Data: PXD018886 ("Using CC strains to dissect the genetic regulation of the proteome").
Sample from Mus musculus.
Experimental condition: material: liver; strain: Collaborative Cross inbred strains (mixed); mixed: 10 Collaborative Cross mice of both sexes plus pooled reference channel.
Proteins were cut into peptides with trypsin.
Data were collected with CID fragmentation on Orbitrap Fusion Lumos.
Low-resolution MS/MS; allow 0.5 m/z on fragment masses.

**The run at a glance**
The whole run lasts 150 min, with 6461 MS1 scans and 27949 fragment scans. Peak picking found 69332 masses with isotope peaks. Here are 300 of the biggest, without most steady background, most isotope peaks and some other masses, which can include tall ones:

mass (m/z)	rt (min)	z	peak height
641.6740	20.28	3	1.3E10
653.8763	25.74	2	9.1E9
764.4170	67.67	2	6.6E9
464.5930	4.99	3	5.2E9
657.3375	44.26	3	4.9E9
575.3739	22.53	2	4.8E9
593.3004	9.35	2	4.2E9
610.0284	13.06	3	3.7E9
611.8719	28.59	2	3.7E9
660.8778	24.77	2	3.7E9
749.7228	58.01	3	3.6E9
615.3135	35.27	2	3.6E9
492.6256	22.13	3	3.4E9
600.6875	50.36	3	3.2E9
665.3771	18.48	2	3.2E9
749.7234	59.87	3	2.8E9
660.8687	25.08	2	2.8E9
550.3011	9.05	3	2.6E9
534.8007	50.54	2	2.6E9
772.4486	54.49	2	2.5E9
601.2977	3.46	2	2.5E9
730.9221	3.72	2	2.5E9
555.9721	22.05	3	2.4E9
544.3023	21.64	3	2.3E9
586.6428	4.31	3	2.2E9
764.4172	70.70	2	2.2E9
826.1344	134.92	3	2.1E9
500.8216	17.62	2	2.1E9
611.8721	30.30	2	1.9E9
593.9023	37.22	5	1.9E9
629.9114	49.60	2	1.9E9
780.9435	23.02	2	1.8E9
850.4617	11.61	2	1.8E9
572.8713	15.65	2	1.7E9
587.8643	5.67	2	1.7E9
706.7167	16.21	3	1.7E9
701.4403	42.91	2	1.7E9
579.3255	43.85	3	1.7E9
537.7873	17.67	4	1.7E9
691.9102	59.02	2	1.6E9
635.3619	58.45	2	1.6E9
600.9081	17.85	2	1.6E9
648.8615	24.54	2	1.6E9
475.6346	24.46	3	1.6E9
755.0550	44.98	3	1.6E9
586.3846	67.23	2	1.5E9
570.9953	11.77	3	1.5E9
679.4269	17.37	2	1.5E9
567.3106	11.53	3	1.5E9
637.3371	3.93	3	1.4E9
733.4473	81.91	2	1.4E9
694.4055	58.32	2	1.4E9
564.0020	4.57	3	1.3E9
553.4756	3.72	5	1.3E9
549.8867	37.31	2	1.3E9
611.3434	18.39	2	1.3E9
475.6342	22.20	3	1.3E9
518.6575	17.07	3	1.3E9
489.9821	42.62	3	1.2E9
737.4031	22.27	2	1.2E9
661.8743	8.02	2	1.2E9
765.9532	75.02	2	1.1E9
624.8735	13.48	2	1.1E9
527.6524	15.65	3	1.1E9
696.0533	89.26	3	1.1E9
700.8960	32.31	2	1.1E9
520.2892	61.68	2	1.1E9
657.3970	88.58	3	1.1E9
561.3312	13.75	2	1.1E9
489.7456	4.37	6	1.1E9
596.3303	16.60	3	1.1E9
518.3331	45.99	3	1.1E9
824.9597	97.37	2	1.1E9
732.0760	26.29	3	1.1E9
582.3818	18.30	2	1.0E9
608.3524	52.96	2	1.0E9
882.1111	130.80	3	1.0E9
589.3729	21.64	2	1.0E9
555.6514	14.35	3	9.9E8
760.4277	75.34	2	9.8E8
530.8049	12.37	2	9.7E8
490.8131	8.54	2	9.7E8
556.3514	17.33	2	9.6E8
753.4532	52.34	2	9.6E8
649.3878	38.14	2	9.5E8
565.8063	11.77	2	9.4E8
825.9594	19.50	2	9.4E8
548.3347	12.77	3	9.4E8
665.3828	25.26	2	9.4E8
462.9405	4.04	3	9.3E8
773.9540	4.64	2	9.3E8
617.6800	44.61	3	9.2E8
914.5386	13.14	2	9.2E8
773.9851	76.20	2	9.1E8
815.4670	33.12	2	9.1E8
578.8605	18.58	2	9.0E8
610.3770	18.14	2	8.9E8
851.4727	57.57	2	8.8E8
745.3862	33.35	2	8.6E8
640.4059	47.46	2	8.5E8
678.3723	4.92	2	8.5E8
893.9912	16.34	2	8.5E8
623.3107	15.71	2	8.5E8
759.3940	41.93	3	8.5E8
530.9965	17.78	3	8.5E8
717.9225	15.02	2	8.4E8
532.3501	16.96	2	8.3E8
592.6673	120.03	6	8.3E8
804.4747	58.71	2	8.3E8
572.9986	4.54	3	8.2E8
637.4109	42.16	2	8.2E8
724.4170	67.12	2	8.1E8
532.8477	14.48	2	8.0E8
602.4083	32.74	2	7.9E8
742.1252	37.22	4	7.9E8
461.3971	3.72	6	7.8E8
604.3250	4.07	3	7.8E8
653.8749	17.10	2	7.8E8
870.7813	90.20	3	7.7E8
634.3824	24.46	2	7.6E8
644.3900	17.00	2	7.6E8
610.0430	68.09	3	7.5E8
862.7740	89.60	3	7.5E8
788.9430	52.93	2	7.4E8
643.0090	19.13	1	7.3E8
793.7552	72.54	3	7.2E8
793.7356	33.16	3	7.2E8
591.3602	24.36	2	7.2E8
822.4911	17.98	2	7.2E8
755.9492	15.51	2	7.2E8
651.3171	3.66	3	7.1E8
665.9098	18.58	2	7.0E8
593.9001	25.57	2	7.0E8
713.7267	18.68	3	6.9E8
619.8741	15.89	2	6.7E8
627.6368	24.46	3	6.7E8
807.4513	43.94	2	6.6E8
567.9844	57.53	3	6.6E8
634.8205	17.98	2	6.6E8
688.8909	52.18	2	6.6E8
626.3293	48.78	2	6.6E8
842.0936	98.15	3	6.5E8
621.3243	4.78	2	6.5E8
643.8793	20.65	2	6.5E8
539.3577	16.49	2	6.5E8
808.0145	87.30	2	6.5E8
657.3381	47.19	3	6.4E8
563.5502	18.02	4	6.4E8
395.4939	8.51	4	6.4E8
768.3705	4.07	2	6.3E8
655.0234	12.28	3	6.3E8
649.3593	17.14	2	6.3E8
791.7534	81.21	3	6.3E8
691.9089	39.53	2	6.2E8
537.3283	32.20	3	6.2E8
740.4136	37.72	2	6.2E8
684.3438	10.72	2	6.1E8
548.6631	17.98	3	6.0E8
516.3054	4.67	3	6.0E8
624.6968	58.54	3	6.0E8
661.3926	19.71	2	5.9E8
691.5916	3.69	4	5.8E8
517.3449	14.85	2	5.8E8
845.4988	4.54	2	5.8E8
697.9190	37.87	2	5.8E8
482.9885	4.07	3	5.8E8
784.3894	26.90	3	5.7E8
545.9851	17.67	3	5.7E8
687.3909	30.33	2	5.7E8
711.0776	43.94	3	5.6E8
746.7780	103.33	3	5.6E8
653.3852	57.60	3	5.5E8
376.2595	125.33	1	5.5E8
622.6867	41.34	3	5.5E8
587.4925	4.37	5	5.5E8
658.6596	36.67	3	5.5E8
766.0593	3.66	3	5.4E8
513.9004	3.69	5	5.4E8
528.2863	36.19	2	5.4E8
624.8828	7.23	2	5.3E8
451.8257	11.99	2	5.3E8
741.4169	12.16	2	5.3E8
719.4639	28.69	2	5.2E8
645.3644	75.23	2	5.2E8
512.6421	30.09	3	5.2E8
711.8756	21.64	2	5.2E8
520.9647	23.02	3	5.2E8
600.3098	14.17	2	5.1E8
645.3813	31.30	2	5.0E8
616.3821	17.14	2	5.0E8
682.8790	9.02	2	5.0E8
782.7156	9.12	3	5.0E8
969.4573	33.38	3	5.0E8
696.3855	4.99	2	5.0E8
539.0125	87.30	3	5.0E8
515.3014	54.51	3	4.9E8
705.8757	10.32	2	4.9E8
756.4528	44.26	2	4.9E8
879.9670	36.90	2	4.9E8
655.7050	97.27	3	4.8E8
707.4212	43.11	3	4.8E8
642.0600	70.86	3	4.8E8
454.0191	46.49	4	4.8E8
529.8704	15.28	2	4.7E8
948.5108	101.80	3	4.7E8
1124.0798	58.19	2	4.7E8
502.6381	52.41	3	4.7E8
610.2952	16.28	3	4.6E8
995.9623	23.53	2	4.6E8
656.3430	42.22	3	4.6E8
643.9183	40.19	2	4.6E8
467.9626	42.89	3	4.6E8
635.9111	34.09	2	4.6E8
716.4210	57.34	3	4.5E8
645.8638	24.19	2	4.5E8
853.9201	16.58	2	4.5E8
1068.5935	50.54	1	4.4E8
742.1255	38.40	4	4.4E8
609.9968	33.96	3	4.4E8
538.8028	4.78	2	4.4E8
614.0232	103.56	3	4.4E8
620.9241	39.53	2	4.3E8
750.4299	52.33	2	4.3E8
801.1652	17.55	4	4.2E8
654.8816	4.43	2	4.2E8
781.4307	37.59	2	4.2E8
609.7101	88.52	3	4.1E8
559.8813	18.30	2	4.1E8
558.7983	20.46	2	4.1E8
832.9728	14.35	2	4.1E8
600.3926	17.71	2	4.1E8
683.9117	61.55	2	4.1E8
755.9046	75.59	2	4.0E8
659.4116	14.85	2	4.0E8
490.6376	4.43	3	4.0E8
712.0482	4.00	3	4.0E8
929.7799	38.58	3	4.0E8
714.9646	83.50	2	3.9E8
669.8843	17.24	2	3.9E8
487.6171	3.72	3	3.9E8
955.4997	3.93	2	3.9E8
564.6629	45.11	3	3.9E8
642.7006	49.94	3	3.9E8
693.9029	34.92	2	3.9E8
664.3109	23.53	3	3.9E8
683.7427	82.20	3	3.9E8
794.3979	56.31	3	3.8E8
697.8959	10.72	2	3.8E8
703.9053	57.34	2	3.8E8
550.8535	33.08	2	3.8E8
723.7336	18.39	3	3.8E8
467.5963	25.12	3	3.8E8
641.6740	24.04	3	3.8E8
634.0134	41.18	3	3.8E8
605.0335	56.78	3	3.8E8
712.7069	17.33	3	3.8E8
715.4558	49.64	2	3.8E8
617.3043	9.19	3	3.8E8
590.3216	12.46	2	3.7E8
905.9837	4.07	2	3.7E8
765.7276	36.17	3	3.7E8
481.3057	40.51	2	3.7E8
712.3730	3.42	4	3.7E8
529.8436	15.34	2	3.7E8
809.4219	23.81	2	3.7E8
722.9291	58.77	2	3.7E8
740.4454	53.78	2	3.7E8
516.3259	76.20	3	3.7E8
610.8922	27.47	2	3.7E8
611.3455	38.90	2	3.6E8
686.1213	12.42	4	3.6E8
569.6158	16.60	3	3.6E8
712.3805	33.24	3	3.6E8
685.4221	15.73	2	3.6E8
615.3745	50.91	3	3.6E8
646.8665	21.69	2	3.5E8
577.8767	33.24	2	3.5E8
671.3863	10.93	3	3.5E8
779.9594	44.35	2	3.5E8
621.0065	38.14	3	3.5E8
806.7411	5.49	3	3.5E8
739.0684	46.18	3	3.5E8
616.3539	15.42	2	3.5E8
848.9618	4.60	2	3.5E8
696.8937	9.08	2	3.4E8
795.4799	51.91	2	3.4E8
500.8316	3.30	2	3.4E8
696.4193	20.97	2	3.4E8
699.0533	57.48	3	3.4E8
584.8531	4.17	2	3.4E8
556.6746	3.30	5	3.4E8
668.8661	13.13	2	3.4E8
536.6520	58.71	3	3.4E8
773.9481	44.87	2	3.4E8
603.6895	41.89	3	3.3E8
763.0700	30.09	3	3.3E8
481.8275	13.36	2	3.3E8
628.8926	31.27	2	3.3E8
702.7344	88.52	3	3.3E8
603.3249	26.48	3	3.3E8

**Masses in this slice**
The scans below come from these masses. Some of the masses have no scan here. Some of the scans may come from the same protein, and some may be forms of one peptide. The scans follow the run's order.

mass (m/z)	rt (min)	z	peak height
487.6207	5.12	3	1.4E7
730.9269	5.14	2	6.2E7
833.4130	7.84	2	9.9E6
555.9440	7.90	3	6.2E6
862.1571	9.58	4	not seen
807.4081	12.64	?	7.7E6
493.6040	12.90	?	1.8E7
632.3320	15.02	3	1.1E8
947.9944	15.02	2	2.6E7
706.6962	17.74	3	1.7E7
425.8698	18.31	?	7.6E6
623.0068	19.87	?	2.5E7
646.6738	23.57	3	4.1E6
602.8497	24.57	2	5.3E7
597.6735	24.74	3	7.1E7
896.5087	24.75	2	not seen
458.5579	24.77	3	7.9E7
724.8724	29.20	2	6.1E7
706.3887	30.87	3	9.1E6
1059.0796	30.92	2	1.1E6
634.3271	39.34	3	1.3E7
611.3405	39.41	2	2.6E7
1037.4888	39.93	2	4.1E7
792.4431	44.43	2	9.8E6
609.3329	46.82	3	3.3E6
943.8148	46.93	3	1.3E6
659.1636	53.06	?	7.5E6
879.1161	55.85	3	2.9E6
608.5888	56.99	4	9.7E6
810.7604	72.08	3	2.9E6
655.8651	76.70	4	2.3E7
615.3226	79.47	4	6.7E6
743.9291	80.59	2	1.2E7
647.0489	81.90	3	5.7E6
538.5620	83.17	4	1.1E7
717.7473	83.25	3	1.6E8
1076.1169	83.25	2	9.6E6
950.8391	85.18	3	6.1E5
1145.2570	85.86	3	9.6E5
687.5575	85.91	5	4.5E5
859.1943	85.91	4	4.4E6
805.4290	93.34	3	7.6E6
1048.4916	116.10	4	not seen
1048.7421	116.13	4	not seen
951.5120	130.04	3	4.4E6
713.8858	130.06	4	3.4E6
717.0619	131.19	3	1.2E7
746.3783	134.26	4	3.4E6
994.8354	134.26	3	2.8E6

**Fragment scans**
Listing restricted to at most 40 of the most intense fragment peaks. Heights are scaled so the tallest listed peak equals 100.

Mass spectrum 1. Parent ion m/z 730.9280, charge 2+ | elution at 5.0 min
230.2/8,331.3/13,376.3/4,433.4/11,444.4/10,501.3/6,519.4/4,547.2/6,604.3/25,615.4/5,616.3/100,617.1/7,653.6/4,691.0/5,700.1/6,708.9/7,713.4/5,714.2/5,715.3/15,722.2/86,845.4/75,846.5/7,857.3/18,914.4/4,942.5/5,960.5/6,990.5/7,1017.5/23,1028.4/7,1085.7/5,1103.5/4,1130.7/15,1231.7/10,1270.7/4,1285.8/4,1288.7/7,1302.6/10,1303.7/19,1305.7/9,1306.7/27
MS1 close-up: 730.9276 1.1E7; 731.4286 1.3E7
Annotated peaks:
mz,ion
331.3,b1
376.3,y1
433.4,y2
444.4,b2
501.3,b3
547.2,y3
604.3,y4
616.3,b4
617.1,b4 isotope
715.3,y5-NH3
722.2,precursor-H2O²⁺
845.4,y6
846.5,y6 isotope
857.3,b6
914.4,b7
942.5,y7-H2O
960.5,y7
1017.5,y8
1028.4,b8
1085.7,b9
1130.7,y9
Putative peptide: (+229.16)-TLGDLQGNGK(+229.16)
Match probability: 99%
From: Selenium-binding protein 2 (Selenbp2, Q63836) (or a close relative)

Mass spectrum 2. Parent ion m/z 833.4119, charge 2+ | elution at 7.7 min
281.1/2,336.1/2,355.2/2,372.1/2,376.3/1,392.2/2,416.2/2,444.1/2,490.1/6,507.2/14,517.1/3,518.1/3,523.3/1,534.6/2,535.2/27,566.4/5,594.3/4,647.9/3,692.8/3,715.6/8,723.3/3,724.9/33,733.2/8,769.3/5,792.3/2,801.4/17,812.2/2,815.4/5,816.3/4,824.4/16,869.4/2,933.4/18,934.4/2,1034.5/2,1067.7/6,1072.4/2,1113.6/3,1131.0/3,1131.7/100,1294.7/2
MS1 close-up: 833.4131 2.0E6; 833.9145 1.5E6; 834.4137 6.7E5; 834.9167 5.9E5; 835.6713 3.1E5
Annotated peaks:
mz,ion
372.1,b4
376.3,y1
507.2,a5
517.1,b5-H2O
523.3,y2
535.2,b5
566.4,y8²⁺
594.3,y3
647.9,y9²⁺
723.3,y4
724.9,y11²⁺
733.2,b7
824.4,precursor-H2O²⁺
933.4,y6
934.4,y6 isotope
1034.5,y7
1072.4,b10
1113.6,y8-H2O
1131.7,y8
1294.7,y9
Putative peptide: C(+57.02)GPGYPTPLEAM(+15.99)K(+229.16)
Match probability: 99%
From: Selenium-binding protein 2 (Selenbp2, Q63836)

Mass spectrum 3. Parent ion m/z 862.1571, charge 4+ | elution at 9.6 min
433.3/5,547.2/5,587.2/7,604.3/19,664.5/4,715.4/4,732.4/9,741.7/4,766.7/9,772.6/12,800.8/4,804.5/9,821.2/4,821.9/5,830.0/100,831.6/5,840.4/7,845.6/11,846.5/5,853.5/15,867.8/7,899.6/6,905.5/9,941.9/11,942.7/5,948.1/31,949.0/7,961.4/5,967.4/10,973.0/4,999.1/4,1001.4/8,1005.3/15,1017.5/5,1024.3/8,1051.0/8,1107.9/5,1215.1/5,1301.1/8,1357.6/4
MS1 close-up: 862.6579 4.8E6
Relative to scan 1, the neutral mass is about 1984.76 Da heavier. Recurring here: that scan's y2, y4, y6 and y8.
Annotated peaks:
mz,ion
433.3,y2
604.3,y4
715.4,y5-NH3
732.4,y5
741.7,b13²⁺
772.6,b21³⁺
804.5,b22-H2O³⁺ or b15-H2O²⁺
845.6,y6
846.5,y6 isotope
905.5,b25³⁺
948.1,b26³⁺
967.4,b27³⁺
1005.3,b28³⁺
1017.5,y8
1051.0,b19²⁺
1107.9,b20²⁺
1215.1,b22²⁺
1301.1,b24²⁺
1357.6,b25²⁺
Putative peptide: C(+57.02)NVSNTHTSHC(+57.02)LASGEVM(+15.99)VNTLGDLQGNGK(+229.16)
Match probability: 90%
From: Selenium-binding protein 2 (Selenbp2, Q63836)

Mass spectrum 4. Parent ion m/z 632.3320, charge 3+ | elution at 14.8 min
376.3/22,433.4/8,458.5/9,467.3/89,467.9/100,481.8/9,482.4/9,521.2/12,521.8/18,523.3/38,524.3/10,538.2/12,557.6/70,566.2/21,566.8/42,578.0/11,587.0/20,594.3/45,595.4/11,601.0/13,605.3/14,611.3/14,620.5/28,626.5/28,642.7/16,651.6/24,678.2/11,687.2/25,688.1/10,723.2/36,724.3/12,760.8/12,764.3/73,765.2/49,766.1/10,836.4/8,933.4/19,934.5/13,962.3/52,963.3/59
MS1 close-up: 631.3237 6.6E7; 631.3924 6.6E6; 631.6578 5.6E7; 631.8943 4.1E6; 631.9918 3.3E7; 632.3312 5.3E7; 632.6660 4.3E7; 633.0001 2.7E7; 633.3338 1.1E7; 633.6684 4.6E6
Relative to scan 2, this peptide measures about 229.16 Da heavier. Shared peaks include that scan's y1, y2, y3, y4, y6 and y8²⁺. Moved by the same mass: scan 2's b5 to 764.3, b7 to 962.3.
Annotated peaks:
mz,ion
376.3,y1
467.3,y6²⁺
481.8,b7²⁺
521.2,b8-H2O²⁺
523.3,y2
524.3,y2 isotope
566.2,y8²⁺
587.0,b9²⁺
594.3,y3
595.4,y3 isotope
626.5,precursor-H2O³⁺
651.6,b10²⁺
687.2,b11²⁺
723.2,y4
724.3,y4 isotope
760.8,b12²⁺
764.3,b5
836.4,y5
933.4,y6
934.5,y6 isotope
962.3,b7
Putative peptide: (+229.16)-C(+57.02)GPGYPTPLEAM(+15.99)K(+229.16)
Match probability: 99%
From: Selenium-binding protein 2 (Selenbp2, Q63836)

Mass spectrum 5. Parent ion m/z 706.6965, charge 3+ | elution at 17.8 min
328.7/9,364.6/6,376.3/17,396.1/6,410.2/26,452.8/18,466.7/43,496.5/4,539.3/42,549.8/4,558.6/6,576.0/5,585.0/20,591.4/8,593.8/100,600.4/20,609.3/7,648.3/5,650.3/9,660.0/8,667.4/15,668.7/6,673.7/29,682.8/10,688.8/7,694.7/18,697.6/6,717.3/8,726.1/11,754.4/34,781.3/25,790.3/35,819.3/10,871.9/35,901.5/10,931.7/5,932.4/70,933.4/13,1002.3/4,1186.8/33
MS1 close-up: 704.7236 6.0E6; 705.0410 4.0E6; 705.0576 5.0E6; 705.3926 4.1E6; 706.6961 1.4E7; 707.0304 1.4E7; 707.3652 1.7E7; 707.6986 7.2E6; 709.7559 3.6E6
Annotated peaks:
mz,ion
328.7,b3²⁺
376.3,y1
410.2,b4²⁺
466.7,b5²⁺
539.3,y2
549.8,b7-H2O²⁺
558.6,b7²⁺
585.0,y8-H2O²⁺
593.8,y8²⁺
600.4,b8-H2O²⁺
609.3,b8²⁺
650.3,y9²⁺ or y3-NH3
667.4,y3
673.7,b9-H2O²⁺
682.8,b9²⁺
717.3,b10-H2O²⁺
726.1,b10²⁺
754.4,y4
781.3,b11-H2O²⁺
790.3,b11²⁺
819.3,b4
871.9,b12²⁺
901.5,y5
932.4,b5
933.4,b5 isotope
Putative peptide: (+229.16)-EHC(+57.02)YIPSTFSQYK(+229.16)
Match probability: 99%
From: E3 ubiquitin-protein ligase RNF213 (Rnf213, E9Q555)

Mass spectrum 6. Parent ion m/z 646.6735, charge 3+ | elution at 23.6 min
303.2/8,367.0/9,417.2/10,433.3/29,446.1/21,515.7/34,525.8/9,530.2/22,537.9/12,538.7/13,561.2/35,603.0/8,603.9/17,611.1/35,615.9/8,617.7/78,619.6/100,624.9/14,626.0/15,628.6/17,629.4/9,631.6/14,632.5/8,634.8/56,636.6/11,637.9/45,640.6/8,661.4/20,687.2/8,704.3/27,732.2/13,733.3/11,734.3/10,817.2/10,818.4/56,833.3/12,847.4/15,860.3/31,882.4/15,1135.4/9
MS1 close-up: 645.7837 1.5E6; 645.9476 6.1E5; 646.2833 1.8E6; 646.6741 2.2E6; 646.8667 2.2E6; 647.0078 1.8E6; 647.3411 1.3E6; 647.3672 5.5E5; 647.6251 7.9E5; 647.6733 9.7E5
Annotated peaks:
mz,ion
417.2,b6²⁺
515.7,y9-H2O²⁺
525.8,b8²⁺
530.2,y4 or b3
561.2,b9²⁺
603.0,y11²⁺
617.7,b10²⁺
640.6,precursor-H2O³⁺
661.4,b11²⁺
687.2,y6-NH3
704.3,y6
817.2,y7
818.4,b14²⁺
833.3,b6
882.4,b15²⁺
Putative peptide: (+229.16)-ATQGFVGC(+57.02)ALSSNIQR
Match probability: 90%
From: Selenium-binding protein 2 (Selenbp2, Q63836) (or a close relative)

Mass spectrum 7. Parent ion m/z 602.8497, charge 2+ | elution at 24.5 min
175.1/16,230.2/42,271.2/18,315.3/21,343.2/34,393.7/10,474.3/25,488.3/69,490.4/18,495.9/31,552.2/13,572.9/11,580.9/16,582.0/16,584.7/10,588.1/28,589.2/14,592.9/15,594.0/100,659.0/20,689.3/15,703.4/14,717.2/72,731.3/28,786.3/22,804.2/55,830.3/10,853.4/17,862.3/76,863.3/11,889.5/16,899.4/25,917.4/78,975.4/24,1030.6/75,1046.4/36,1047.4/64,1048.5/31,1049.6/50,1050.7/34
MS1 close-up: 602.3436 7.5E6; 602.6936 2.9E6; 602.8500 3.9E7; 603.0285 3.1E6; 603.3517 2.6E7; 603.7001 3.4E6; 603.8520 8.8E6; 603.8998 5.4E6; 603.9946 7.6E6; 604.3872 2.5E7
Annotated peaks:
mz,ion
175.1,y1
271.2,y2-NH3
315.3,a1
343.2,b1
474.3,b2
488.3,y4
588.1,b3
589.2,b3 isotope
594.0,precursor-H2O²⁺
689.3,a4
717.2,b4
731.3,y6
786.3,b5-H2O
804.2,b5
862.3,y7
863.3,y7 isotope
899.4,b6-H2O
917.4,b6
1030.6,b7
Putative peptide: (+229.16)-IMNESILR
Match probability: 99%
From: Antiviral innate immune response receptor RIG-I (Rigi, Q6Q899)

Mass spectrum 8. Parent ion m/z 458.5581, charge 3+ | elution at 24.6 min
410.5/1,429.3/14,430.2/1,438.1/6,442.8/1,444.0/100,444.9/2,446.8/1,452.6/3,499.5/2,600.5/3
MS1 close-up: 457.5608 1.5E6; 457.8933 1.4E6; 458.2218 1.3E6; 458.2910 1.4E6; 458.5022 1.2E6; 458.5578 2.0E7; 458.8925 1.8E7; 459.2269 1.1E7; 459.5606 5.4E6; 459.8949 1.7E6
Annotated peaks: none made
Putative peptide: no peptide assigned

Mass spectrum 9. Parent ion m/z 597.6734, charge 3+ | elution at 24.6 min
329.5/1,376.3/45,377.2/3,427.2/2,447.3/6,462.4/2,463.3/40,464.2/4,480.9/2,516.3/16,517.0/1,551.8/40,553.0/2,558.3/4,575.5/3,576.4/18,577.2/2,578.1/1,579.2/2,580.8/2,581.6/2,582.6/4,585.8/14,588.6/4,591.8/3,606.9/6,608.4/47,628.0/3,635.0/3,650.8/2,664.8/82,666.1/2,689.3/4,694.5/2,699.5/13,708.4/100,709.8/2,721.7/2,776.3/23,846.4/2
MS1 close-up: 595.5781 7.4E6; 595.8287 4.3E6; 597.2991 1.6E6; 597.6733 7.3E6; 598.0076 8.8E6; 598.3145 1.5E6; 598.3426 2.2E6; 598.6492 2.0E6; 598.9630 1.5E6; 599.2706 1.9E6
Annotated peaks:
mz,ion
376.3,y1
377.2,y1 isotope
463.3,y2
464.2,y2 isotope
480.9,b6²⁺
516.3,b7²⁺
551.8,b8²⁺
558.3,y3-H2O
576.4,y3
591.8,precursor-H2O³⁺
608.4,b9²⁺
664.8,b10²⁺
689.3,y4
699.5,b11-H2O²⁺
708.4,b11²⁺
Putative peptide: (+229.16)-HTAEEYAALLSK(+229.16)
Match probability: 99%
From: NmrA-like family domain-containing protein 1 (Nmral1, Q8K2T1)

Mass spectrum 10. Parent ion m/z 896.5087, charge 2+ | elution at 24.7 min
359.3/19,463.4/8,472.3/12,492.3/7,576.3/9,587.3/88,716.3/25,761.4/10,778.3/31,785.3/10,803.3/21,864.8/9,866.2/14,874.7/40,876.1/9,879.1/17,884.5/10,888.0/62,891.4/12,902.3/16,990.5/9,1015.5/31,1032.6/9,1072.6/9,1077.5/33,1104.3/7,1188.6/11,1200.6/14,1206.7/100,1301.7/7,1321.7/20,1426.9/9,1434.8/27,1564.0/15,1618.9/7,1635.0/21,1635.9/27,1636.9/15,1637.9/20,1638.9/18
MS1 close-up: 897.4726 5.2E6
Annotated peaks:
mz,ion
359.3,y1-NH3
463.4,y2
576.3,y3
888.0,precursor-NH3²⁺
Putative peptide: (+229.16)-HTAEEYAALLSK(+229.16) via the M+1 peak
Match probability: 40%
Other candidates: (+229.16)-QAK(+229.16)TPMTNSSIR, 15%
The evidence is split between these peptides.
From: NmrA-like family domain-containing protein 1 (Nmral1, Q8K2T1), if the peptide is right

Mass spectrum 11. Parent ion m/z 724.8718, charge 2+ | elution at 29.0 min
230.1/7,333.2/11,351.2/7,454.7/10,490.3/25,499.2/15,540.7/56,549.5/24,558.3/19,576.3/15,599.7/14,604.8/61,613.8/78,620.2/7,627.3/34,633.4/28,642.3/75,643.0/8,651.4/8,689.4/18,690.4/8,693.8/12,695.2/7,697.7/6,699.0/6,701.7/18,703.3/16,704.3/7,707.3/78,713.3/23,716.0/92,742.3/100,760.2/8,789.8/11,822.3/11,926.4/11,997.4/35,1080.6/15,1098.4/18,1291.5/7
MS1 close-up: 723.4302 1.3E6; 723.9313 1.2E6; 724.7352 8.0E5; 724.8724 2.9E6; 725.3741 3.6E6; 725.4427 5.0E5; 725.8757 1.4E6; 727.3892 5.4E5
Annotated peaks:
mz,ion
333.2,y3-H2O
351.2,y3
490.3,b2
499.2,b7²⁺
613.8,b9²⁺
627.3,b3
642.3,b10²⁺
689.4,y7-H2O
690.4,y7-H2O isotope
707.3,y7
716.0,precursor-H2O²⁺
742.3,b4
822.3,y8
926.4,b6
997.4,b7
1080.6,b8-H2O
1098.4,b8
Putative peptide: (+229.16)-FLHDPSATQGF
Match probability: 99%
From: Selenium-binding protein 2 (Selenbp2, Q63836) (or a close relative)

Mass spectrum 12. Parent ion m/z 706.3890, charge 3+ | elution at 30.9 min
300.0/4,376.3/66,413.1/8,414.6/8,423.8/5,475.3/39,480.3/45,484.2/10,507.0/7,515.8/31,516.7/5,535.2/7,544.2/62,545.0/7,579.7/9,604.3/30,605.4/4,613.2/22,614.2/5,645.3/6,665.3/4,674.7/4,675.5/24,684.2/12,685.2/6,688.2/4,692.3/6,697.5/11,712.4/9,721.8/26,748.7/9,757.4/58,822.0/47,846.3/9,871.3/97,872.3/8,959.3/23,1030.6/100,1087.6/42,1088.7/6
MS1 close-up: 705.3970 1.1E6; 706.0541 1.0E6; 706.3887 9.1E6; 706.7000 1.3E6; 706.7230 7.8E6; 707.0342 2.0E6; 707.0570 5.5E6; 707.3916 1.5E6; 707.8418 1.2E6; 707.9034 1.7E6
Annotated peaks:
mz,ion
376.3,y1
423.8,b6²⁺
475.3,y2
480.3,b7²⁺
515.8,b8²⁺
535.2,y8-H2O²⁺
544.2,y8²⁺
579.7,y9²⁺
604.3,y3
605.4,y3 isotope
645.3,b4
665.3,b11²⁺
675.5,y4
721.8,b12²⁺
757.4,b13²⁺
822.0,b14²⁺
846.3,b6
871.3,b15²⁺
959.3,b7
1030.6,b8
1087.6,y8
1088.7,y8 isotope
Putative peptide: (+229.16)-TDAQSNLAPSDLAEVK(+229.16)
Match probability: 99%
From: E3 ubiquitin-protein ligase RNF213 (Rnf213, E9Q555)

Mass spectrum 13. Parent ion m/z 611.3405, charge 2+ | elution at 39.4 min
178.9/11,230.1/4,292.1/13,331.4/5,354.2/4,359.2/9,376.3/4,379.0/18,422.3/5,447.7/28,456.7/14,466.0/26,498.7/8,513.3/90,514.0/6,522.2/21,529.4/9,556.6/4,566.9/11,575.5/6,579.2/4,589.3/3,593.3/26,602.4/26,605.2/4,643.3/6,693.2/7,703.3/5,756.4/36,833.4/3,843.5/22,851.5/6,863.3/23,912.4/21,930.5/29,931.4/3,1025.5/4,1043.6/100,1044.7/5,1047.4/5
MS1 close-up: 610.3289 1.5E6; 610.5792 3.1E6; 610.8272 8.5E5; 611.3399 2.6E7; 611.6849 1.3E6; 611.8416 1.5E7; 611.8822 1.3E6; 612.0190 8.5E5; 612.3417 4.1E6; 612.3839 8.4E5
Annotated peaks:
mz,ion
178.9,y1
292.1,y2
379.0,y3
466.0,y4
529.4,b3
579.2,y5
602.4,precursor-H2O²⁺
643.3,b4
693.2,y6
756.4,b5
843.5,b6
912.4,b7-H2O
930.5,b7
931.4,b7 isotope
1025.5,b8-H2O
1043.6,b8
1044.7,b8 isotope
Putative peptide: (+229.16)-TVVNISSLC(+57.02)
Match probability: 99%
From: Sepiapterin reductase (Spr, Q64105)

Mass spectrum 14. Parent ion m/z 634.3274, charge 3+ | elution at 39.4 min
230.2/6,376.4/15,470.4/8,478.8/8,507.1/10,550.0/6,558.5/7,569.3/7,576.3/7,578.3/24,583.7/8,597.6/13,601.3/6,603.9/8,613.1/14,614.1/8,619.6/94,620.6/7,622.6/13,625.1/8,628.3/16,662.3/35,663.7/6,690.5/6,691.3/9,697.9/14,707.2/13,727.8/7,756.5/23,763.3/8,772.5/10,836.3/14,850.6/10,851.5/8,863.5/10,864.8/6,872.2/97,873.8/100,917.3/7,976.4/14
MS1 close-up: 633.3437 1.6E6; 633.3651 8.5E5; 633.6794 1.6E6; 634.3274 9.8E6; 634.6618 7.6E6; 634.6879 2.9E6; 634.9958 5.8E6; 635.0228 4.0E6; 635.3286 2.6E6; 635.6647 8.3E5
Annotated peaks:
mz,ion
376.4,y1
470.4,y6²⁺
507.1,y2
569.3,y8²⁺
578.3,y3
601.3,b4
628.3,precursor-H2O³⁺
662.3,b10²⁺
697.9,b11²⁺
727.8,y11²⁺
756.5,y12²⁺
763.3,b12²⁺
Putative peptide: (+229.16)-C(+57.02)GPGYPTPLEAMK(+229.16) plus a sodium ion in place of a proton (+21.982 Da), site not determined
Match probability: 40%
From: Selenium-binding protein 2 (Selenbp2, Q63836), if the peptide is right

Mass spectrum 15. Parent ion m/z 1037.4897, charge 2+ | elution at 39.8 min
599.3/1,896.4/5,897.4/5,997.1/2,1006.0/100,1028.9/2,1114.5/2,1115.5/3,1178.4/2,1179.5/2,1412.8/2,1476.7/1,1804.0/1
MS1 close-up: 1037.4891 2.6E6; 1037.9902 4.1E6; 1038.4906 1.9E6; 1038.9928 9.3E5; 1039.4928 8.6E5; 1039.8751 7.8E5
Annotated peaks:
mz,ion
599.3,b5
896.4,y6
1178.4,b10
Putative peptide: (+229.16)-PGGASPM(+15.99)GYDFWYQPR
Match probability: 60%
From: Selenium-binding protein 2 (Selenbp2, Q63836), if the peptide is right

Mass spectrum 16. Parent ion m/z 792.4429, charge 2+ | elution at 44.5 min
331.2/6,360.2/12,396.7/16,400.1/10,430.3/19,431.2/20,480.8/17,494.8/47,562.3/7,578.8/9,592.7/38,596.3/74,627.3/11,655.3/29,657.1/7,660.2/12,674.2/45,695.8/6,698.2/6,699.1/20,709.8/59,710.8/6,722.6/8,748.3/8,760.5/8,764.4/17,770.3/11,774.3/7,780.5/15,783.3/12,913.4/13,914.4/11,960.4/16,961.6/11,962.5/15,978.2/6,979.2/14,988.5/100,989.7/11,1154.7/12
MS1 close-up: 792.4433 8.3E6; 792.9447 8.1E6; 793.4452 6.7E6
Annotated peaks:
mz,ion
331.2,b1
396.7,b6²⁺
400.1,y3
430.3,b2
494.8,b8²⁺
592.7,b10²⁺
596.3,y5
627.3,a5 or y12²⁺
655.3,b5
674.2,b11²⁺
709.8,b12²⁺
764.4,a6
783.3,precursor-H2O²⁺
988.5,b8
989.7,b8 isotope
1154.7,y11
Putative peptide: (+229.16)-TVPGAHPVPVYAF
Match probability: 99%
From: Protein PML (Pml, Q60953)

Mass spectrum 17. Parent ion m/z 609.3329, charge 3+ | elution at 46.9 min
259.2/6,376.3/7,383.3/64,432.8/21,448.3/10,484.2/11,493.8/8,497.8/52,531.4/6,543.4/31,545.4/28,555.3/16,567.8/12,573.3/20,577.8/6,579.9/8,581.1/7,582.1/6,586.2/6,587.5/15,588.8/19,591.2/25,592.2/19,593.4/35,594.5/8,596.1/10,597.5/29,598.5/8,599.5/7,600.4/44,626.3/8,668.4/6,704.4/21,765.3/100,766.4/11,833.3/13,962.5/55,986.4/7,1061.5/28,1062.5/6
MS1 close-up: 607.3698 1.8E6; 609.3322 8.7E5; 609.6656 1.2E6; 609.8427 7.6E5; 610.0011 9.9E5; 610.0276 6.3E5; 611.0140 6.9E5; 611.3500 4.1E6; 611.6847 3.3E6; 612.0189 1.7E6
Annotated peaks:
mz,ion
383.3,y7²⁺
432.8,y8²⁺
484.2,y4
531.4,b7²⁺
555.3,y5
573.3,b3
579.9,b8²⁺
668.4,y6
704.4,b4
765.3,y7
766.4,y7 isotope
833.3,b5
962.5,b6
1061.5,b7
1062.5,b7 isotope
Putative peptide: (+229.16)-PVFMEEVPLAHTAR
Match probability: 99%
From: Alanine--tRNA ligase, mitochondrial (Aars2, Q14CH7)

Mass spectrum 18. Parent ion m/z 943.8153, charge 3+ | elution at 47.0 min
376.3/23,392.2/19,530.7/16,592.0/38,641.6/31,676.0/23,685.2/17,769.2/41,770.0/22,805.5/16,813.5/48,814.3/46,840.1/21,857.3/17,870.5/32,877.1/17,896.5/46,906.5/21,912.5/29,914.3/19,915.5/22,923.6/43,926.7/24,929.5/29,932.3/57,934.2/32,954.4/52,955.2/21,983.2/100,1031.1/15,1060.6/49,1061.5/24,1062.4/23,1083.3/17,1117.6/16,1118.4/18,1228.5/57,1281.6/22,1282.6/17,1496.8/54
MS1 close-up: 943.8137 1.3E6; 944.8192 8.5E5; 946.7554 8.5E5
Annotated peaks:
mz,ion
376.3,y1
530.7,y8²⁺
592.0,b9²⁺
676.0,b11-H2O²⁺
685.2,b11²⁺
769.2,b12-H2O²⁺
813.5,b13²⁺
857.3,b14²⁺
906.5,y6
915.5,y16-H2O²⁺
934.2,b16²⁺
1060.6,y8
1061.5,y8 isotope
1117.6,y9
1281.6,b10
1282.6,b10 isotope
Putative peptide: (+229.16)-DSPPQEVEAVSWASGPGSSENLK(+229.16)
Match probability: 60%
From: Ankyrin repeat domain-containing protein SOWAHC (Sowahc, Q8C0J6), if the peptide is right

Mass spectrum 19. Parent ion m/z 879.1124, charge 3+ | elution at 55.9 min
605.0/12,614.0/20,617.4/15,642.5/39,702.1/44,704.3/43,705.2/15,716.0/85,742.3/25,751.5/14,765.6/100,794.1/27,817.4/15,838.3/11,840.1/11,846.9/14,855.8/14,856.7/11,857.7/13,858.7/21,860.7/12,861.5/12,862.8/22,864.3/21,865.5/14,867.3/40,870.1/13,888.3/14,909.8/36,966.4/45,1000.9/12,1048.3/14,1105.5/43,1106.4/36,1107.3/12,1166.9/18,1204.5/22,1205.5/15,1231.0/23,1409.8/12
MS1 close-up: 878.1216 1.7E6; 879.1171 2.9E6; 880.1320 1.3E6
Annotated peaks:
mz,ion
614.0,b9²⁺
617.4,y5
642.5,b10²⁺
704.3,y6
705.2,y6 isotope
716.0,b11²⁺
742.3,b4
765.6,b12²⁺
794.1,b13²⁺
817.4,y7
888.3,y8
909.8,b15²⁺
966.4,b16²⁺
1000.9,b17-NH3²⁺ or b17-H2O²⁺
1048.3,y9
1105.5,y10
1106.4,y10 isotope
1166.9,b20²⁺
1204.5,y11
1205.5,y11 isotope
1231.0,b21²⁺
Putative peptide: (+229.16)-FLHDPSATQGFVGC(+57.02)ALSSNIQR via the M+1 peak
Match probability: 25%
Other candidates: (+229.16)-FLHDPSATQ(+0.98)GFVGC(+57.02)ALSSNIQR, 25%
A deamidated peptide is hard to tell from a heavier isotope of the unmodified one.
From: Selenium-binding protein 2 (Selenbp2, Q63836) (or a close relative), if the peptide is right

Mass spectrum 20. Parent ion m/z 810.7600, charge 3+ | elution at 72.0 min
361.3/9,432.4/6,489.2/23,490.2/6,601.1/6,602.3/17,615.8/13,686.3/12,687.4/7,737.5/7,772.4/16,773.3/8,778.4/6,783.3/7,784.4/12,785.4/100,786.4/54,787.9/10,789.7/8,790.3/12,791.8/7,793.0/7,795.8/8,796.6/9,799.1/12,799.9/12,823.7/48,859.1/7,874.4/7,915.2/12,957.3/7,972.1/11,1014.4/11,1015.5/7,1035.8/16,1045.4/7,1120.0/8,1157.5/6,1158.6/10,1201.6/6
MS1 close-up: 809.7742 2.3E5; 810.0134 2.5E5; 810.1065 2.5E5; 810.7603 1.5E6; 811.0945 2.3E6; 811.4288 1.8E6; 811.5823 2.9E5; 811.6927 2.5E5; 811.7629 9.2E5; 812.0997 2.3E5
Annotated peaks:
mz,ion
361.3,y3
489.2,y5
490.2,y5 isotope
602.3,y6
615.8,b9²⁺
686.3,b4
687.4,b4 isotope
737.5,b11²⁺
772.4,y8
773.3,y8 isotope
785.4,b5
786.4,b5 isotope
823.7,y16²⁺
915.2,b15²⁺
1014.4,y11
1015.5,y11 isotope
Putative peptide: (+229.16)-EVEVVPSNM(+15.99)WGGQGLLGASVR
Match probability: 99%
From: Golgi reassembly-stacking protein 1 (Gorasp1, Q91X51)

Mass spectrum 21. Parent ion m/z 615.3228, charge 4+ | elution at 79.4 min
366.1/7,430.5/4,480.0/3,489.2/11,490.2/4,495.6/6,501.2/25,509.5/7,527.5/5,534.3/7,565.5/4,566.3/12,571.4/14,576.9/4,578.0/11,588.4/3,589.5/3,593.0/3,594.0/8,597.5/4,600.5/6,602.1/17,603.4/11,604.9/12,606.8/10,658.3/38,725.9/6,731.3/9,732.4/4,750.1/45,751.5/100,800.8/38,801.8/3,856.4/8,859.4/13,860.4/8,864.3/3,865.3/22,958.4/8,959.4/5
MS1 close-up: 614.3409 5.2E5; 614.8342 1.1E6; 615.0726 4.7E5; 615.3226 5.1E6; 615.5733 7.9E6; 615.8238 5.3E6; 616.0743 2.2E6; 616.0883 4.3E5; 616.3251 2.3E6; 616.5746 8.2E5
Annotated peaks:
mz,ion
366.1,y6²⁺
566.3,y12²⁺
731.3,y6
732.4,y6 isotope
800.8,y17²⁺ or b15²⁺
859.4,y8
860.4,y8 isotope
864.3,b17²⁺
865.3,y18²⁺
Putative peptide: (+229.16)-EAEGLERQAGGGGTGGAQLMALR
Match probability: 90%
From: Laminin subunit beta-3 (Lamb3, Q61087)

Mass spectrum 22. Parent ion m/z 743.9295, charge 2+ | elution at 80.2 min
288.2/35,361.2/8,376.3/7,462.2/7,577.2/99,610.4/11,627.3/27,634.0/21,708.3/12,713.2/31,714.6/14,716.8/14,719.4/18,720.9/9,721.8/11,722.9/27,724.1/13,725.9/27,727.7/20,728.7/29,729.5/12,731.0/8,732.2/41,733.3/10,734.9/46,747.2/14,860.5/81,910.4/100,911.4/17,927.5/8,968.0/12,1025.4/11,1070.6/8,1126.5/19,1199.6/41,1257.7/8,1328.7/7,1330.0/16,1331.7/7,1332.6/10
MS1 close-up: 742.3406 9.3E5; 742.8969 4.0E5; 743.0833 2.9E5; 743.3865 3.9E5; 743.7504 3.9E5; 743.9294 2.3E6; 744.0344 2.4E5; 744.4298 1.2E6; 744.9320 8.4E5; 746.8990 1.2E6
Annotated peaks:
mz,ion
288.2,y2
361.2,b1
462.2,b2
577.2,b3
610.4,y5-NH3
627.3,y5
634.0,b4
719.4,a5
734.9,precursor-H2O²⁺
747.2,b5
860.5,b6
910.4,y8
911.4,y8 isotope
1025.4,y9
1070.6,b8
1126.5,y10
1199.6,b9
Putative peptide: (+229.16)-MTDGLIPLEIR
Match probability: 99%
From: Selenium-binding protein 2 (Selenbp2, Q63836) (or a close relative)

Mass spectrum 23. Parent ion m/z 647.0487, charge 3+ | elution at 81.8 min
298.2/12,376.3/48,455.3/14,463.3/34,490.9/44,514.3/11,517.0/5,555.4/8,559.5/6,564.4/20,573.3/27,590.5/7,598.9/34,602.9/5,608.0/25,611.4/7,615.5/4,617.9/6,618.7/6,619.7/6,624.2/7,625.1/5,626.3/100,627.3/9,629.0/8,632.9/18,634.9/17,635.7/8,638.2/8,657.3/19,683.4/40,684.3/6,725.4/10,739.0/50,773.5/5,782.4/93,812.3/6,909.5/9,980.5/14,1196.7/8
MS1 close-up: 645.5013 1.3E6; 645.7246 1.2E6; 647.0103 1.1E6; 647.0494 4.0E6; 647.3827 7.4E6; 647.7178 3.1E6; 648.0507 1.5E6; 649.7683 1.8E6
Annotated peaks:
mz,ion
376.3,y1
455.3,b6²⁺
463.3,y2
490.9,b7²⁺
555.4,b3
564.4,b8²⁺
598.9,b9-H2O²⁺
608.0,b9²⁺
619.7,y9-H2O²⁺
626.3,y3
627.3,y3 isotope
629.0,y9²⁺
657.3,b10²⁺
683.4,b4
684.3,b4 isotope
725.4,y4
739.0,b11²⁺
773.5,b12-H2O²⁺
782.4,b12²⁺
812.3,y5
909.5,b6
980.5,b7
1196.7,b9-H2O
Putative peptide: (+229.16)-VLIQPEAFSVYSK(+229.16)
Match probability: 99%
From: Protein PML (Pml, Q60953)

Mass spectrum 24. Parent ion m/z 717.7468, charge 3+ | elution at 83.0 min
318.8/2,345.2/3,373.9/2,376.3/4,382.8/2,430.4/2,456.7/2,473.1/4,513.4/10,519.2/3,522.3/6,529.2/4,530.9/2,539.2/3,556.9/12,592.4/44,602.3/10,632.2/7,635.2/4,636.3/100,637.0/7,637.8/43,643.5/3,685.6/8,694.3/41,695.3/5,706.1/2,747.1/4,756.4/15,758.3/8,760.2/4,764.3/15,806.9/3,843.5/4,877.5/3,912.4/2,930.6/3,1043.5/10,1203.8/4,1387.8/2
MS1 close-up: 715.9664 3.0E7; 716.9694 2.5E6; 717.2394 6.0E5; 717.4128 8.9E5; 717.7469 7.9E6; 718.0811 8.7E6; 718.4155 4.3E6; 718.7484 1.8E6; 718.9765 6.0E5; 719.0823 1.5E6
Against scan 13, the neutral mass is about 929.55 Da heavier. Recurring here: scan 13's b3, b4, b5, b6 and b8.
Annotated peaks:
mz,ion
376.3,y1
430.4,b2
456.7,b7-H2O²⁺
513.4,b8-H2O²⁺
529.2,b3
539.2,y2
602.3,b9²⁺
636.3,y3
637.8,b10²⁺
643.5,b4
694.3,b11²⁺
756.4,b5
758.3,b12²⁺
764.3,y4
806.9,b13²⁺
843.5,b6
877.5,y5
912.4,b7-H2O
1043.5,b8
1387.8,b11
Putative peptide: (+229.16)-TVVNISSLC(+57.02)ALQPYK(+229.16)
Match probability: 99%
From: Sepiapterin reductase (Spr, Q64105)

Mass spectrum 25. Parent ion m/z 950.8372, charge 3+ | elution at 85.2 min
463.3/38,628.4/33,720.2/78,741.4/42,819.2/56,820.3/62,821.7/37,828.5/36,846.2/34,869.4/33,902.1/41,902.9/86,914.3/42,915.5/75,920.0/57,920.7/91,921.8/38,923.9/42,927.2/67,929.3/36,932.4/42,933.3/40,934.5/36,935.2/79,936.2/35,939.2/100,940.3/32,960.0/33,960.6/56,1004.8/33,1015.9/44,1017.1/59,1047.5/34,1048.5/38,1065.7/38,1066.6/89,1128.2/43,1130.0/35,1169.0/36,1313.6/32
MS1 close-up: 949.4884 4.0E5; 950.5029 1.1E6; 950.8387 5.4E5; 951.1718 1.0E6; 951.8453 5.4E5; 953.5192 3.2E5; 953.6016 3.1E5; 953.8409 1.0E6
Annotated peaks:
mz,ion
463.3,y2
720.2,y4
741.4,b4
869.4,b5
902.1,b13²⁺
927.2,y14²⁺
932.4,y6
1015.9,b15²⁺
1047.5,y7
1065.7,b16²⁺
1130.0,b17²⁺
1313.6,y9
Putative peptide: (+229.16)-VWLLQQYSGMTHEDIVQESK(+229.16) via the M+1 peak
Match probability: 99%
From: Zinc finger CCCH type containing 7B (Zc3h7b, F8VPP8)

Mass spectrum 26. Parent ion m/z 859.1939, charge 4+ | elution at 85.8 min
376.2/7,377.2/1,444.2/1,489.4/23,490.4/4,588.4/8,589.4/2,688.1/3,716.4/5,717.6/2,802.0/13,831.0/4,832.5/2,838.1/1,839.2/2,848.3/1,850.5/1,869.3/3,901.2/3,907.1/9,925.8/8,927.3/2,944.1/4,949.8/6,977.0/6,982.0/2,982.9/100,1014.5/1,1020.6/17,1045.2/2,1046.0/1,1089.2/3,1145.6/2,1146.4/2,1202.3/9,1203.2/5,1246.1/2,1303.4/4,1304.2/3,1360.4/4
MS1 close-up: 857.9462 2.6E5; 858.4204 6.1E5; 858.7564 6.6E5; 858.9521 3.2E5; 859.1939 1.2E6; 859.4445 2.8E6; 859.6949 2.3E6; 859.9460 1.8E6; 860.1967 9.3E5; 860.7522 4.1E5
Annotated peaks:
mz,ion
376.2,y1
377.2,y1 isotope
489.4,y2
490.4,y2 isotope
588.4,y3
589.4,y3 isotope
716.4,y4
1045.2,b17²⁺
1145.6,b19²⁺
1202.3,b20²⁺
Putative peptide: (+229.16)-VVTIEGVDSNMC(+57.02)C(+57.02)GTHVSNLSDLQVIK(+229.16)
Match probability: 90%
From: Alanyl-tRNA editing protein Aarsd1 (Aarsd1, Q3THG9)

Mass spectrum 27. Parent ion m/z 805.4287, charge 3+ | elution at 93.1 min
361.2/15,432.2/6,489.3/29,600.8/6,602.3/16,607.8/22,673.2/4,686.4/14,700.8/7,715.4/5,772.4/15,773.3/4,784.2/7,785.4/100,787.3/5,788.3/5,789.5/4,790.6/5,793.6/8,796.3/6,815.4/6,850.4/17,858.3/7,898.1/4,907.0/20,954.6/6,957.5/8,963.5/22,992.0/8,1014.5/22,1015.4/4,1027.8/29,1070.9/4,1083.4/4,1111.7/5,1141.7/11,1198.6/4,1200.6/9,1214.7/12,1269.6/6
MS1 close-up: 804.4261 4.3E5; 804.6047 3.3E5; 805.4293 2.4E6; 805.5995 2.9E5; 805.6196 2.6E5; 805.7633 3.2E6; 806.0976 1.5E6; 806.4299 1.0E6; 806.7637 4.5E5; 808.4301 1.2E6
Against scan 20, this peptide measures about 15.99 Da lighter. The peaks in common include scan 20's b4, b5, y3, y5, y6, y8 and y11. Shifted by that mass, divided by the ion's charge: scan 20's b9²⁺ to 607.8, b15²⁺ to 907.0, y16²⁺ to 815.4.
Annotated peaks:
mz,ion
361.2,y3
432.2,y4
489.3,y5
600.8,y12²⁺
602.3,y6
607.8,b9²⁺
686.4,b4
700.8,b10²⁺
715.4,y7
772.4,y8
773.3,y8 isotope
785.4,b5
815.4,y16²⁺
850.4,b14²⁺
898.1,b15-H2O²⁺
907.0,b15²⁺
954.6,b16-H2O²⁺
957.5,y10
963.5,b16²⁺
992.0,b17²⁺
1014.5,y11
1015.4,y11 isotope
1027.8,b18²⁺
1070.9,b19²⁺
1111.7,b20-H2O²⁺
1200.6,y12
1214.7,b9
Putative peptide: (+229.16)-EVEVVPSNMWGGQGLLGASVR
Match probability: 99%
From: Golgi reassembly-stacking protein 1 (Gorasp1, Q91X51)

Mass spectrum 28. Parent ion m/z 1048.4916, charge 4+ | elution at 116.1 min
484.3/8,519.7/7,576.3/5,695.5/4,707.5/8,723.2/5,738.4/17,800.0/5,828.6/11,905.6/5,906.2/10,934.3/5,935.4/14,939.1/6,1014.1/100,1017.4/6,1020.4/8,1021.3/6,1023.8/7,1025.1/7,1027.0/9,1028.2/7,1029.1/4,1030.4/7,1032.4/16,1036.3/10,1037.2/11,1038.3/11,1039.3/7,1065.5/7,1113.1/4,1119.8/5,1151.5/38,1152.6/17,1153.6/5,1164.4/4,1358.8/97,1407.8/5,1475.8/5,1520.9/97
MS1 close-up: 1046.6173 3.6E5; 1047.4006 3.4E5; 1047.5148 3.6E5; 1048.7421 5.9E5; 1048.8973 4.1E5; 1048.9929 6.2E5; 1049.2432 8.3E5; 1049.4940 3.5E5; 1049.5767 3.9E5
Annotated peaks:
mz,ion
707.5,b4
738.4,b11²⁺
800.0,y16²⁺
828.6,y17²⁺
1014.1,y30³⁺
1020.4,b7-H2O
1021.3,b7-H2O isotope
1025.1,y21-H2O²⁺
1036.3,y10
1038.3,b7
1039.3,b7 isotope
1151.5,b8
1152.6,b8 isotope
1407.8,y28²⁺
1475.8,b11
Putative peptide: (+229.16)-QSDFMEALPQVPGSFMEGQLLGPGSPSHGAADC(+57.02)GGC(+57.02)LR via the M+1 peak
Match probability: 30%
Other candidates: (+229.16)-QSDFMEALPQVPGSFMEGQ(+0.98)LLGPGSPSHGAADC(+57.02)GGC(+57.02)LR, 10%
From: Golgi reassembly-stacking protein 1 (Gorasp1, Q91X51), if the peptide is right

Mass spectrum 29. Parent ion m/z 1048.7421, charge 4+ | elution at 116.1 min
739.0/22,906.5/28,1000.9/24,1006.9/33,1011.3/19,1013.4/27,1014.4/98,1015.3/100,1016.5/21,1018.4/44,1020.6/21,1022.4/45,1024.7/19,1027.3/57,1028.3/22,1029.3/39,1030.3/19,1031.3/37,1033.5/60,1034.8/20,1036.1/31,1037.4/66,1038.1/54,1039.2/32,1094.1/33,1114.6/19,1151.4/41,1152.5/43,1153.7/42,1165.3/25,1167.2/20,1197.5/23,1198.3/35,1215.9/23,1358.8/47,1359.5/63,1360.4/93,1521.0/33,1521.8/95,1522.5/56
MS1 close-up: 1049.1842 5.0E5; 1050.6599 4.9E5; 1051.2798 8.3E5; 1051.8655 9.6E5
Annotated peaks:
mz,ion
1024.7,y21-H2O²⁺
1036.1,y10
1038.1,b7
1039.2,b7 isotope
1151.4,b8
Putative peptide: (+229.16)-QSDFMEALPQVPGSFMEGQLLGPGSPSHGAADC(+57.02)GGC(+57.02)LR via the M+2 peak
Match probability: 30%
Other candidates: (+229.16)-LGSTVTYYC(+57.02)DAGYVLQGYSTLTC(+57.02)IM(+15.99)GDDGRPGWNR, 10%
The evidence is split between these peptides.
From: Golgi reassembly-stacking protein 1 (Gorasp1, Q91X51), if the peptide is right

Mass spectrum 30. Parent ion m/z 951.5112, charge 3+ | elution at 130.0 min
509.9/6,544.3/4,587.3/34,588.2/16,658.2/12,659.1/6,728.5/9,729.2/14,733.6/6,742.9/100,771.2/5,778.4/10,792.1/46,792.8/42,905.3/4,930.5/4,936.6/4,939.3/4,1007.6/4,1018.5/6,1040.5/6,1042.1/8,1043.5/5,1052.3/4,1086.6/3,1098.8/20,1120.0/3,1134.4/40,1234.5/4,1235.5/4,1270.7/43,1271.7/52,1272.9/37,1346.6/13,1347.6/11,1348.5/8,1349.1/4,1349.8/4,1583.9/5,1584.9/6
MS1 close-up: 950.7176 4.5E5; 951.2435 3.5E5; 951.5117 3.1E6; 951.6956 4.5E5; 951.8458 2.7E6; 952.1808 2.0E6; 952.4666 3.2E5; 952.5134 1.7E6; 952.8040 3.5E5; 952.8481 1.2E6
Annotated peaks:
mz,ion
587.3,y4
588.2,y4 isotope
658.2,y5
659.1,y5 isotope
778.4,y20-H2O³⁺ or y20-NH3³⁺
792.1,b12²⁺
1086.6,y8
1270.7,y10
1346.6,b10
1347.6,b10 isotope
Putative peptide: (+229.16)-C(+57.02)LLC(+57.02)GALSELHVPSEWLAPGGK(+229.16)
Match probability: 90%
From: a variant or close relative of Deubiquitinating protein VCPIP1 (Vcpip1, Q8CDG3)

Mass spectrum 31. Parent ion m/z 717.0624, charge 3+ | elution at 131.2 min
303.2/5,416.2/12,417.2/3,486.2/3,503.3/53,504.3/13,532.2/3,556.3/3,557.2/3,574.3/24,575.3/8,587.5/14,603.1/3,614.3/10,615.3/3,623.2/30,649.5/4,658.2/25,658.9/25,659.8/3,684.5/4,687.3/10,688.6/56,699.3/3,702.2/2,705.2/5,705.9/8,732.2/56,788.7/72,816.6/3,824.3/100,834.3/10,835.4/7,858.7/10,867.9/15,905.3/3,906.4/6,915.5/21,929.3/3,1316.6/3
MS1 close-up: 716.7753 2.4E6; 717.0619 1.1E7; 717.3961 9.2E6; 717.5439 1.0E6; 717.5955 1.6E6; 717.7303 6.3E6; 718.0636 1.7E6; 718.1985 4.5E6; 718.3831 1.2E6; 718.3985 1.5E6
Annotated peaks:
mz,ion
303.2,y2
416.2,y3
417.2,y3 isotope
486.2,y4-NH3
503.3,y4
504.3,y4 isotope
556.3,y5-H2O
574.3,y5
575.3,y5 isotope
587.5,b9²⁺
614.3,b4
615.3,b4 isotope
623.2,b10²⁺
649.5,b11-H2O²⁺
658.2,b11²⁺
687.3,y6
732.2,b12²⁺
788.7,b13²⁺
824.3,b14²⁺
834.3,y7
835.4,y7 isotope
867.9,b15²⁺
905.3,y8
915.5,b16-H2O²⁺ or b16-NH3²⁺
929.3,b7
Putative peptide: (+229.16)-IASLVSEDEAAFLASLQR
Match probability: 99%
From: Alanine--tRNA ligase, mitochondrial (Aars2, Q14CH7)

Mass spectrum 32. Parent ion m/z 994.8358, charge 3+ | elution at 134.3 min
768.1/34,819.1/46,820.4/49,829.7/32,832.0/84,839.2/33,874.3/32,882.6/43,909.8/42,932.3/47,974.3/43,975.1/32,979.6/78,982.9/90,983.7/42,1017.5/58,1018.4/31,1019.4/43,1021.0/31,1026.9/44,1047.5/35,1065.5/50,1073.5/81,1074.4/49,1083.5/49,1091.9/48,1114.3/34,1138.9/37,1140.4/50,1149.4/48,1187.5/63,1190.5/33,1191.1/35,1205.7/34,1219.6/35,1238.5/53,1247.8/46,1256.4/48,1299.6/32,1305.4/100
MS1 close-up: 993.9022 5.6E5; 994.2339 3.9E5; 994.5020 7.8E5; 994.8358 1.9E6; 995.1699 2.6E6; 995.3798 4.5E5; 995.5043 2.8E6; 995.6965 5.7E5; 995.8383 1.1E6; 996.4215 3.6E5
Annotated peaks:
mz,ion
832.0,b11²⁺
882.6,y13²⁺ or b12²⁺
932.3,y6
1019.4,y7
1219.6,y9
Putative peptide: (+229.16)-DSHIFQDFWQETAESLNTLDK(+229.16)
Match probability: 90%
From: E3 ubiquitin-protein ligase RNF213 (Rnf213, E9Q555)

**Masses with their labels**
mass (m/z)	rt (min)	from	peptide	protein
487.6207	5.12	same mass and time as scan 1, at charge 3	(+229.16)-TLGDLQGNGK(+229.16)	Selenbp2 (or a close relative)
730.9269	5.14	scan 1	(+229.16)-TLGDLQGNGK(+229.16)	Selenbp2 (or a close relative)
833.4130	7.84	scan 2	C(+57.02)GPGYPTPLEAM(+15.99)K(+229.16)	Selenbp2
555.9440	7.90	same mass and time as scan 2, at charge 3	C(+57.02)GPGYPTPLEAM(+15.99)K(+229.16)	Selenbp2
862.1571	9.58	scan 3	C(+57.02)NVSNTHTSHC(+57.02)LASGEVM(+15.99)VNTLGDLQGNGK(+229.16)	Selenbp2
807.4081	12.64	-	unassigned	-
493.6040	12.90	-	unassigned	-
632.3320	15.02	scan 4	(+229.16)-C(+57.02)GPGYPTPLEAM(+15.99)K(+229.16)	Selenbp2
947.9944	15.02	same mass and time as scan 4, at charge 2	(+229.16)-C(+57.02)GPGYPTPLEAM(+15.99)K(+229.16)	Selenbp2
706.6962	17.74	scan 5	(+229.16)-EHC(+57.02)YIPSTFSQYK(+229.16)	Rnf213
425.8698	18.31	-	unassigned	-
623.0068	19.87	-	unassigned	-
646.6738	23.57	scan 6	(+229.16)-ATQGFVGC(+57.02)ALSSNIQR	Selenbp2 (or a close relative)
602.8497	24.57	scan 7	(+229.16)-IMNESILR	Rigi
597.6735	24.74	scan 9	(+229.16)-HTAEEYAALLSK(+229.16)	Nmral1
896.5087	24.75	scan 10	(+229.16)-HTAEEYAALLSK(+229.16) via the M+1 peak (only a guess)	Nmral1, if the peptide is right
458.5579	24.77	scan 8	unassigned	-
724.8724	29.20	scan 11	(+229.16)-FLHDPSATQGF	Selenbp2 (or a close relative)
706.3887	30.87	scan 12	(+229.16)-TDAQSNLAPSDLAEVK(+229.16)	Rnf213
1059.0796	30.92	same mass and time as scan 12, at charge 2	(+229.16)-TDAQSNLAPSDLAEVK(+229.16)	Rnf213
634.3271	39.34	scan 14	(+229.16)-C(+57.02)GPGYPTPLEAMK(+229.16) plus a sodium ion in place of a proton (+21.982 Da), site not determined (only a guess)	Selenbp2, if the peptide is right
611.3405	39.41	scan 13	(+229.16)-TVVNISSLC(+57.02)	Spr
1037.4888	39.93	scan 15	(+229.16)-PGGASPM(+15.99)GYDFWYQPR (uncertain)	Selenbp2, if the peptide is right
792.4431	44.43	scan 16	(+229.16)-TVPGAHPVPVYAF	Pml
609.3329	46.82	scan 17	(+229.16)-PVFMEEVPLAHTAR	Aars2
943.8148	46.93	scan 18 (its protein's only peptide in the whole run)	(+229.16)-DSPPQEVEAVSWASGPGSSENLK(+229.16) (uncertain)	Sowahc, if the peptide is right (rests on one peptide)
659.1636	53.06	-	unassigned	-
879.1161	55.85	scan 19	(+229.16)-FLHDPSATQGFVGC(+57.02)ALSSNIQR via the M+1 peak (only a guess)	Selenbp2 (or a close relative), if the peptide is right
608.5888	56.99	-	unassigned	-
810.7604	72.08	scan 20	(+229.16)-EVEVVPSNM(+15.99)WGGQGLLGASVR	Gorasp1
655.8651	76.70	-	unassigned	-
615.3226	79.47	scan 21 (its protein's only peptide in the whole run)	(+229.16)-EAEGLERQAGGGGTGGAQLMALR	Lamb3 (rests on one peptide)
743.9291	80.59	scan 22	(+229.16)-MTDGLIPLEIR	Selenbp2 (or a close relative)
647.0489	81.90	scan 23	(+229.16)-VLIQPEAFSVYSK(+229.16)	Pml
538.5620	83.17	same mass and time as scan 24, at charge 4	(+229.16)-TVVNISSLC(+57.02)ALQPYK(+229.16)	Spr
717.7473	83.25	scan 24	(+229.16)-TVVNISSLC(+57.02)ALQPYK(+229.16)	Spr
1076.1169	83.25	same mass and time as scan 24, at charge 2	(+229.16)-TVVNISSLC(+57.02)ALQPYK(+229.16)	Spr
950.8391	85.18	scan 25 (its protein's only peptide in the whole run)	(+229.16)-VWLLQQYSGMTHEDIVQESK(+229.16) via the M+1 peak	Zc3h7b (rests on one peptide)
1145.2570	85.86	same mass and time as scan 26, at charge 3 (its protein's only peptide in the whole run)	(+229.16)-VVTIEGVDSNMC(+57.02)C(+57.02)GTHVSNLSDLQVIK(+229.16)	Aarsd1 (rests on one peptide)
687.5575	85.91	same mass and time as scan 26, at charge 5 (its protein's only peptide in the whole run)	(+229.16)-VVTIEGVDSNMC(+57.02)C(+57.02)GTHVSNLSDLQVIK(+229.16)	Aarsd1 (rests on one peptide)
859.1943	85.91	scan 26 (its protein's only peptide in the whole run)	(+229.16)-VVTIEGVDSNMC(+57.02)C(+57.02)GTHVSNLSDLQVIK(+229.16)	Aarsd1 (rests on one peptide)
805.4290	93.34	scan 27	(+229.16)-EVEVVPSNMWGGQGLLGASVR	Gorasp1
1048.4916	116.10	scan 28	(+229.16)-QSDFMEALPQVPGSFMEGQLLGPGSPSHGAADC(+57.02)GGC(+57.02)LR via the M+1 peak (only a guess)	Gorasp1, if the peptide is right
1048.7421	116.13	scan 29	(+229.16)-QSDFMEALPQVPGSFMEGQLLGPGSPSHGAADC(+57.02)GGC(+57.02)LR via the M+2 peak (only a guess)	Gorasp1, if the peptide is right
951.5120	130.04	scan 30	(+229.16)-C(+57.02)LLC(+57.02)GALSELHVPSEWLAPGGK(+229.16)	a variant or close relative of Vcpip1
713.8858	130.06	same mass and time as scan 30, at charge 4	(+229.16)-C(+57.02)LLC(+57.02)GALSELHVPSEWLAPGGK(+229.16)	a variant or close relative of Vcpip1
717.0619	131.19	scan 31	(+229.16)-IASLVSEDEAAFLASLQR	Aars2
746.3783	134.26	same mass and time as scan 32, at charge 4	(+229.16)-DSHIFQDFWQETAESLNTLDK(+229.16)	Rnf213
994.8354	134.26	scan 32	(+229.16)-DSHIFQDFWQETAESLNTLDK(+229.16)	Rnf213

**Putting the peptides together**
- Scans 1, 2, 3, 4, 6, 11 and 22: 6 peptides of Selenium-binding protein 2 (Selenbp2, Q63836). These scans cover residues 8-20, 131-160 and 244-276 of its 472 residues. 4 of the peptides could also come from a close relative. Scans 14, 15 and 19 may belong here too.
- Scans 5, 12 and 32: 3 peptides of E3 ubiquitin-protein ligase RNF213 (Rnf213, E9Q555). These scans cover residues 176-191, 1205-1225 and 1897-1909 of its 5148 residues.
- Scans 13 and 24: 2 peptides of Sepiapterin reductase (Spr, Q64105). These scans cover residues 152-166 of its 261 residues.
- Scans 16 and 23: 2 peptides of Protein PML (Pml, Q60953). These scans cover residues 455-467 and 648-660 of its 885 residues.
- Scans 17 and 31: 2 peptides of Alanine--tRNA ligase, mitochondrial (Aars2, Q14CH7). These scans cover residues 392-409 and 688-701 of its 980 residues.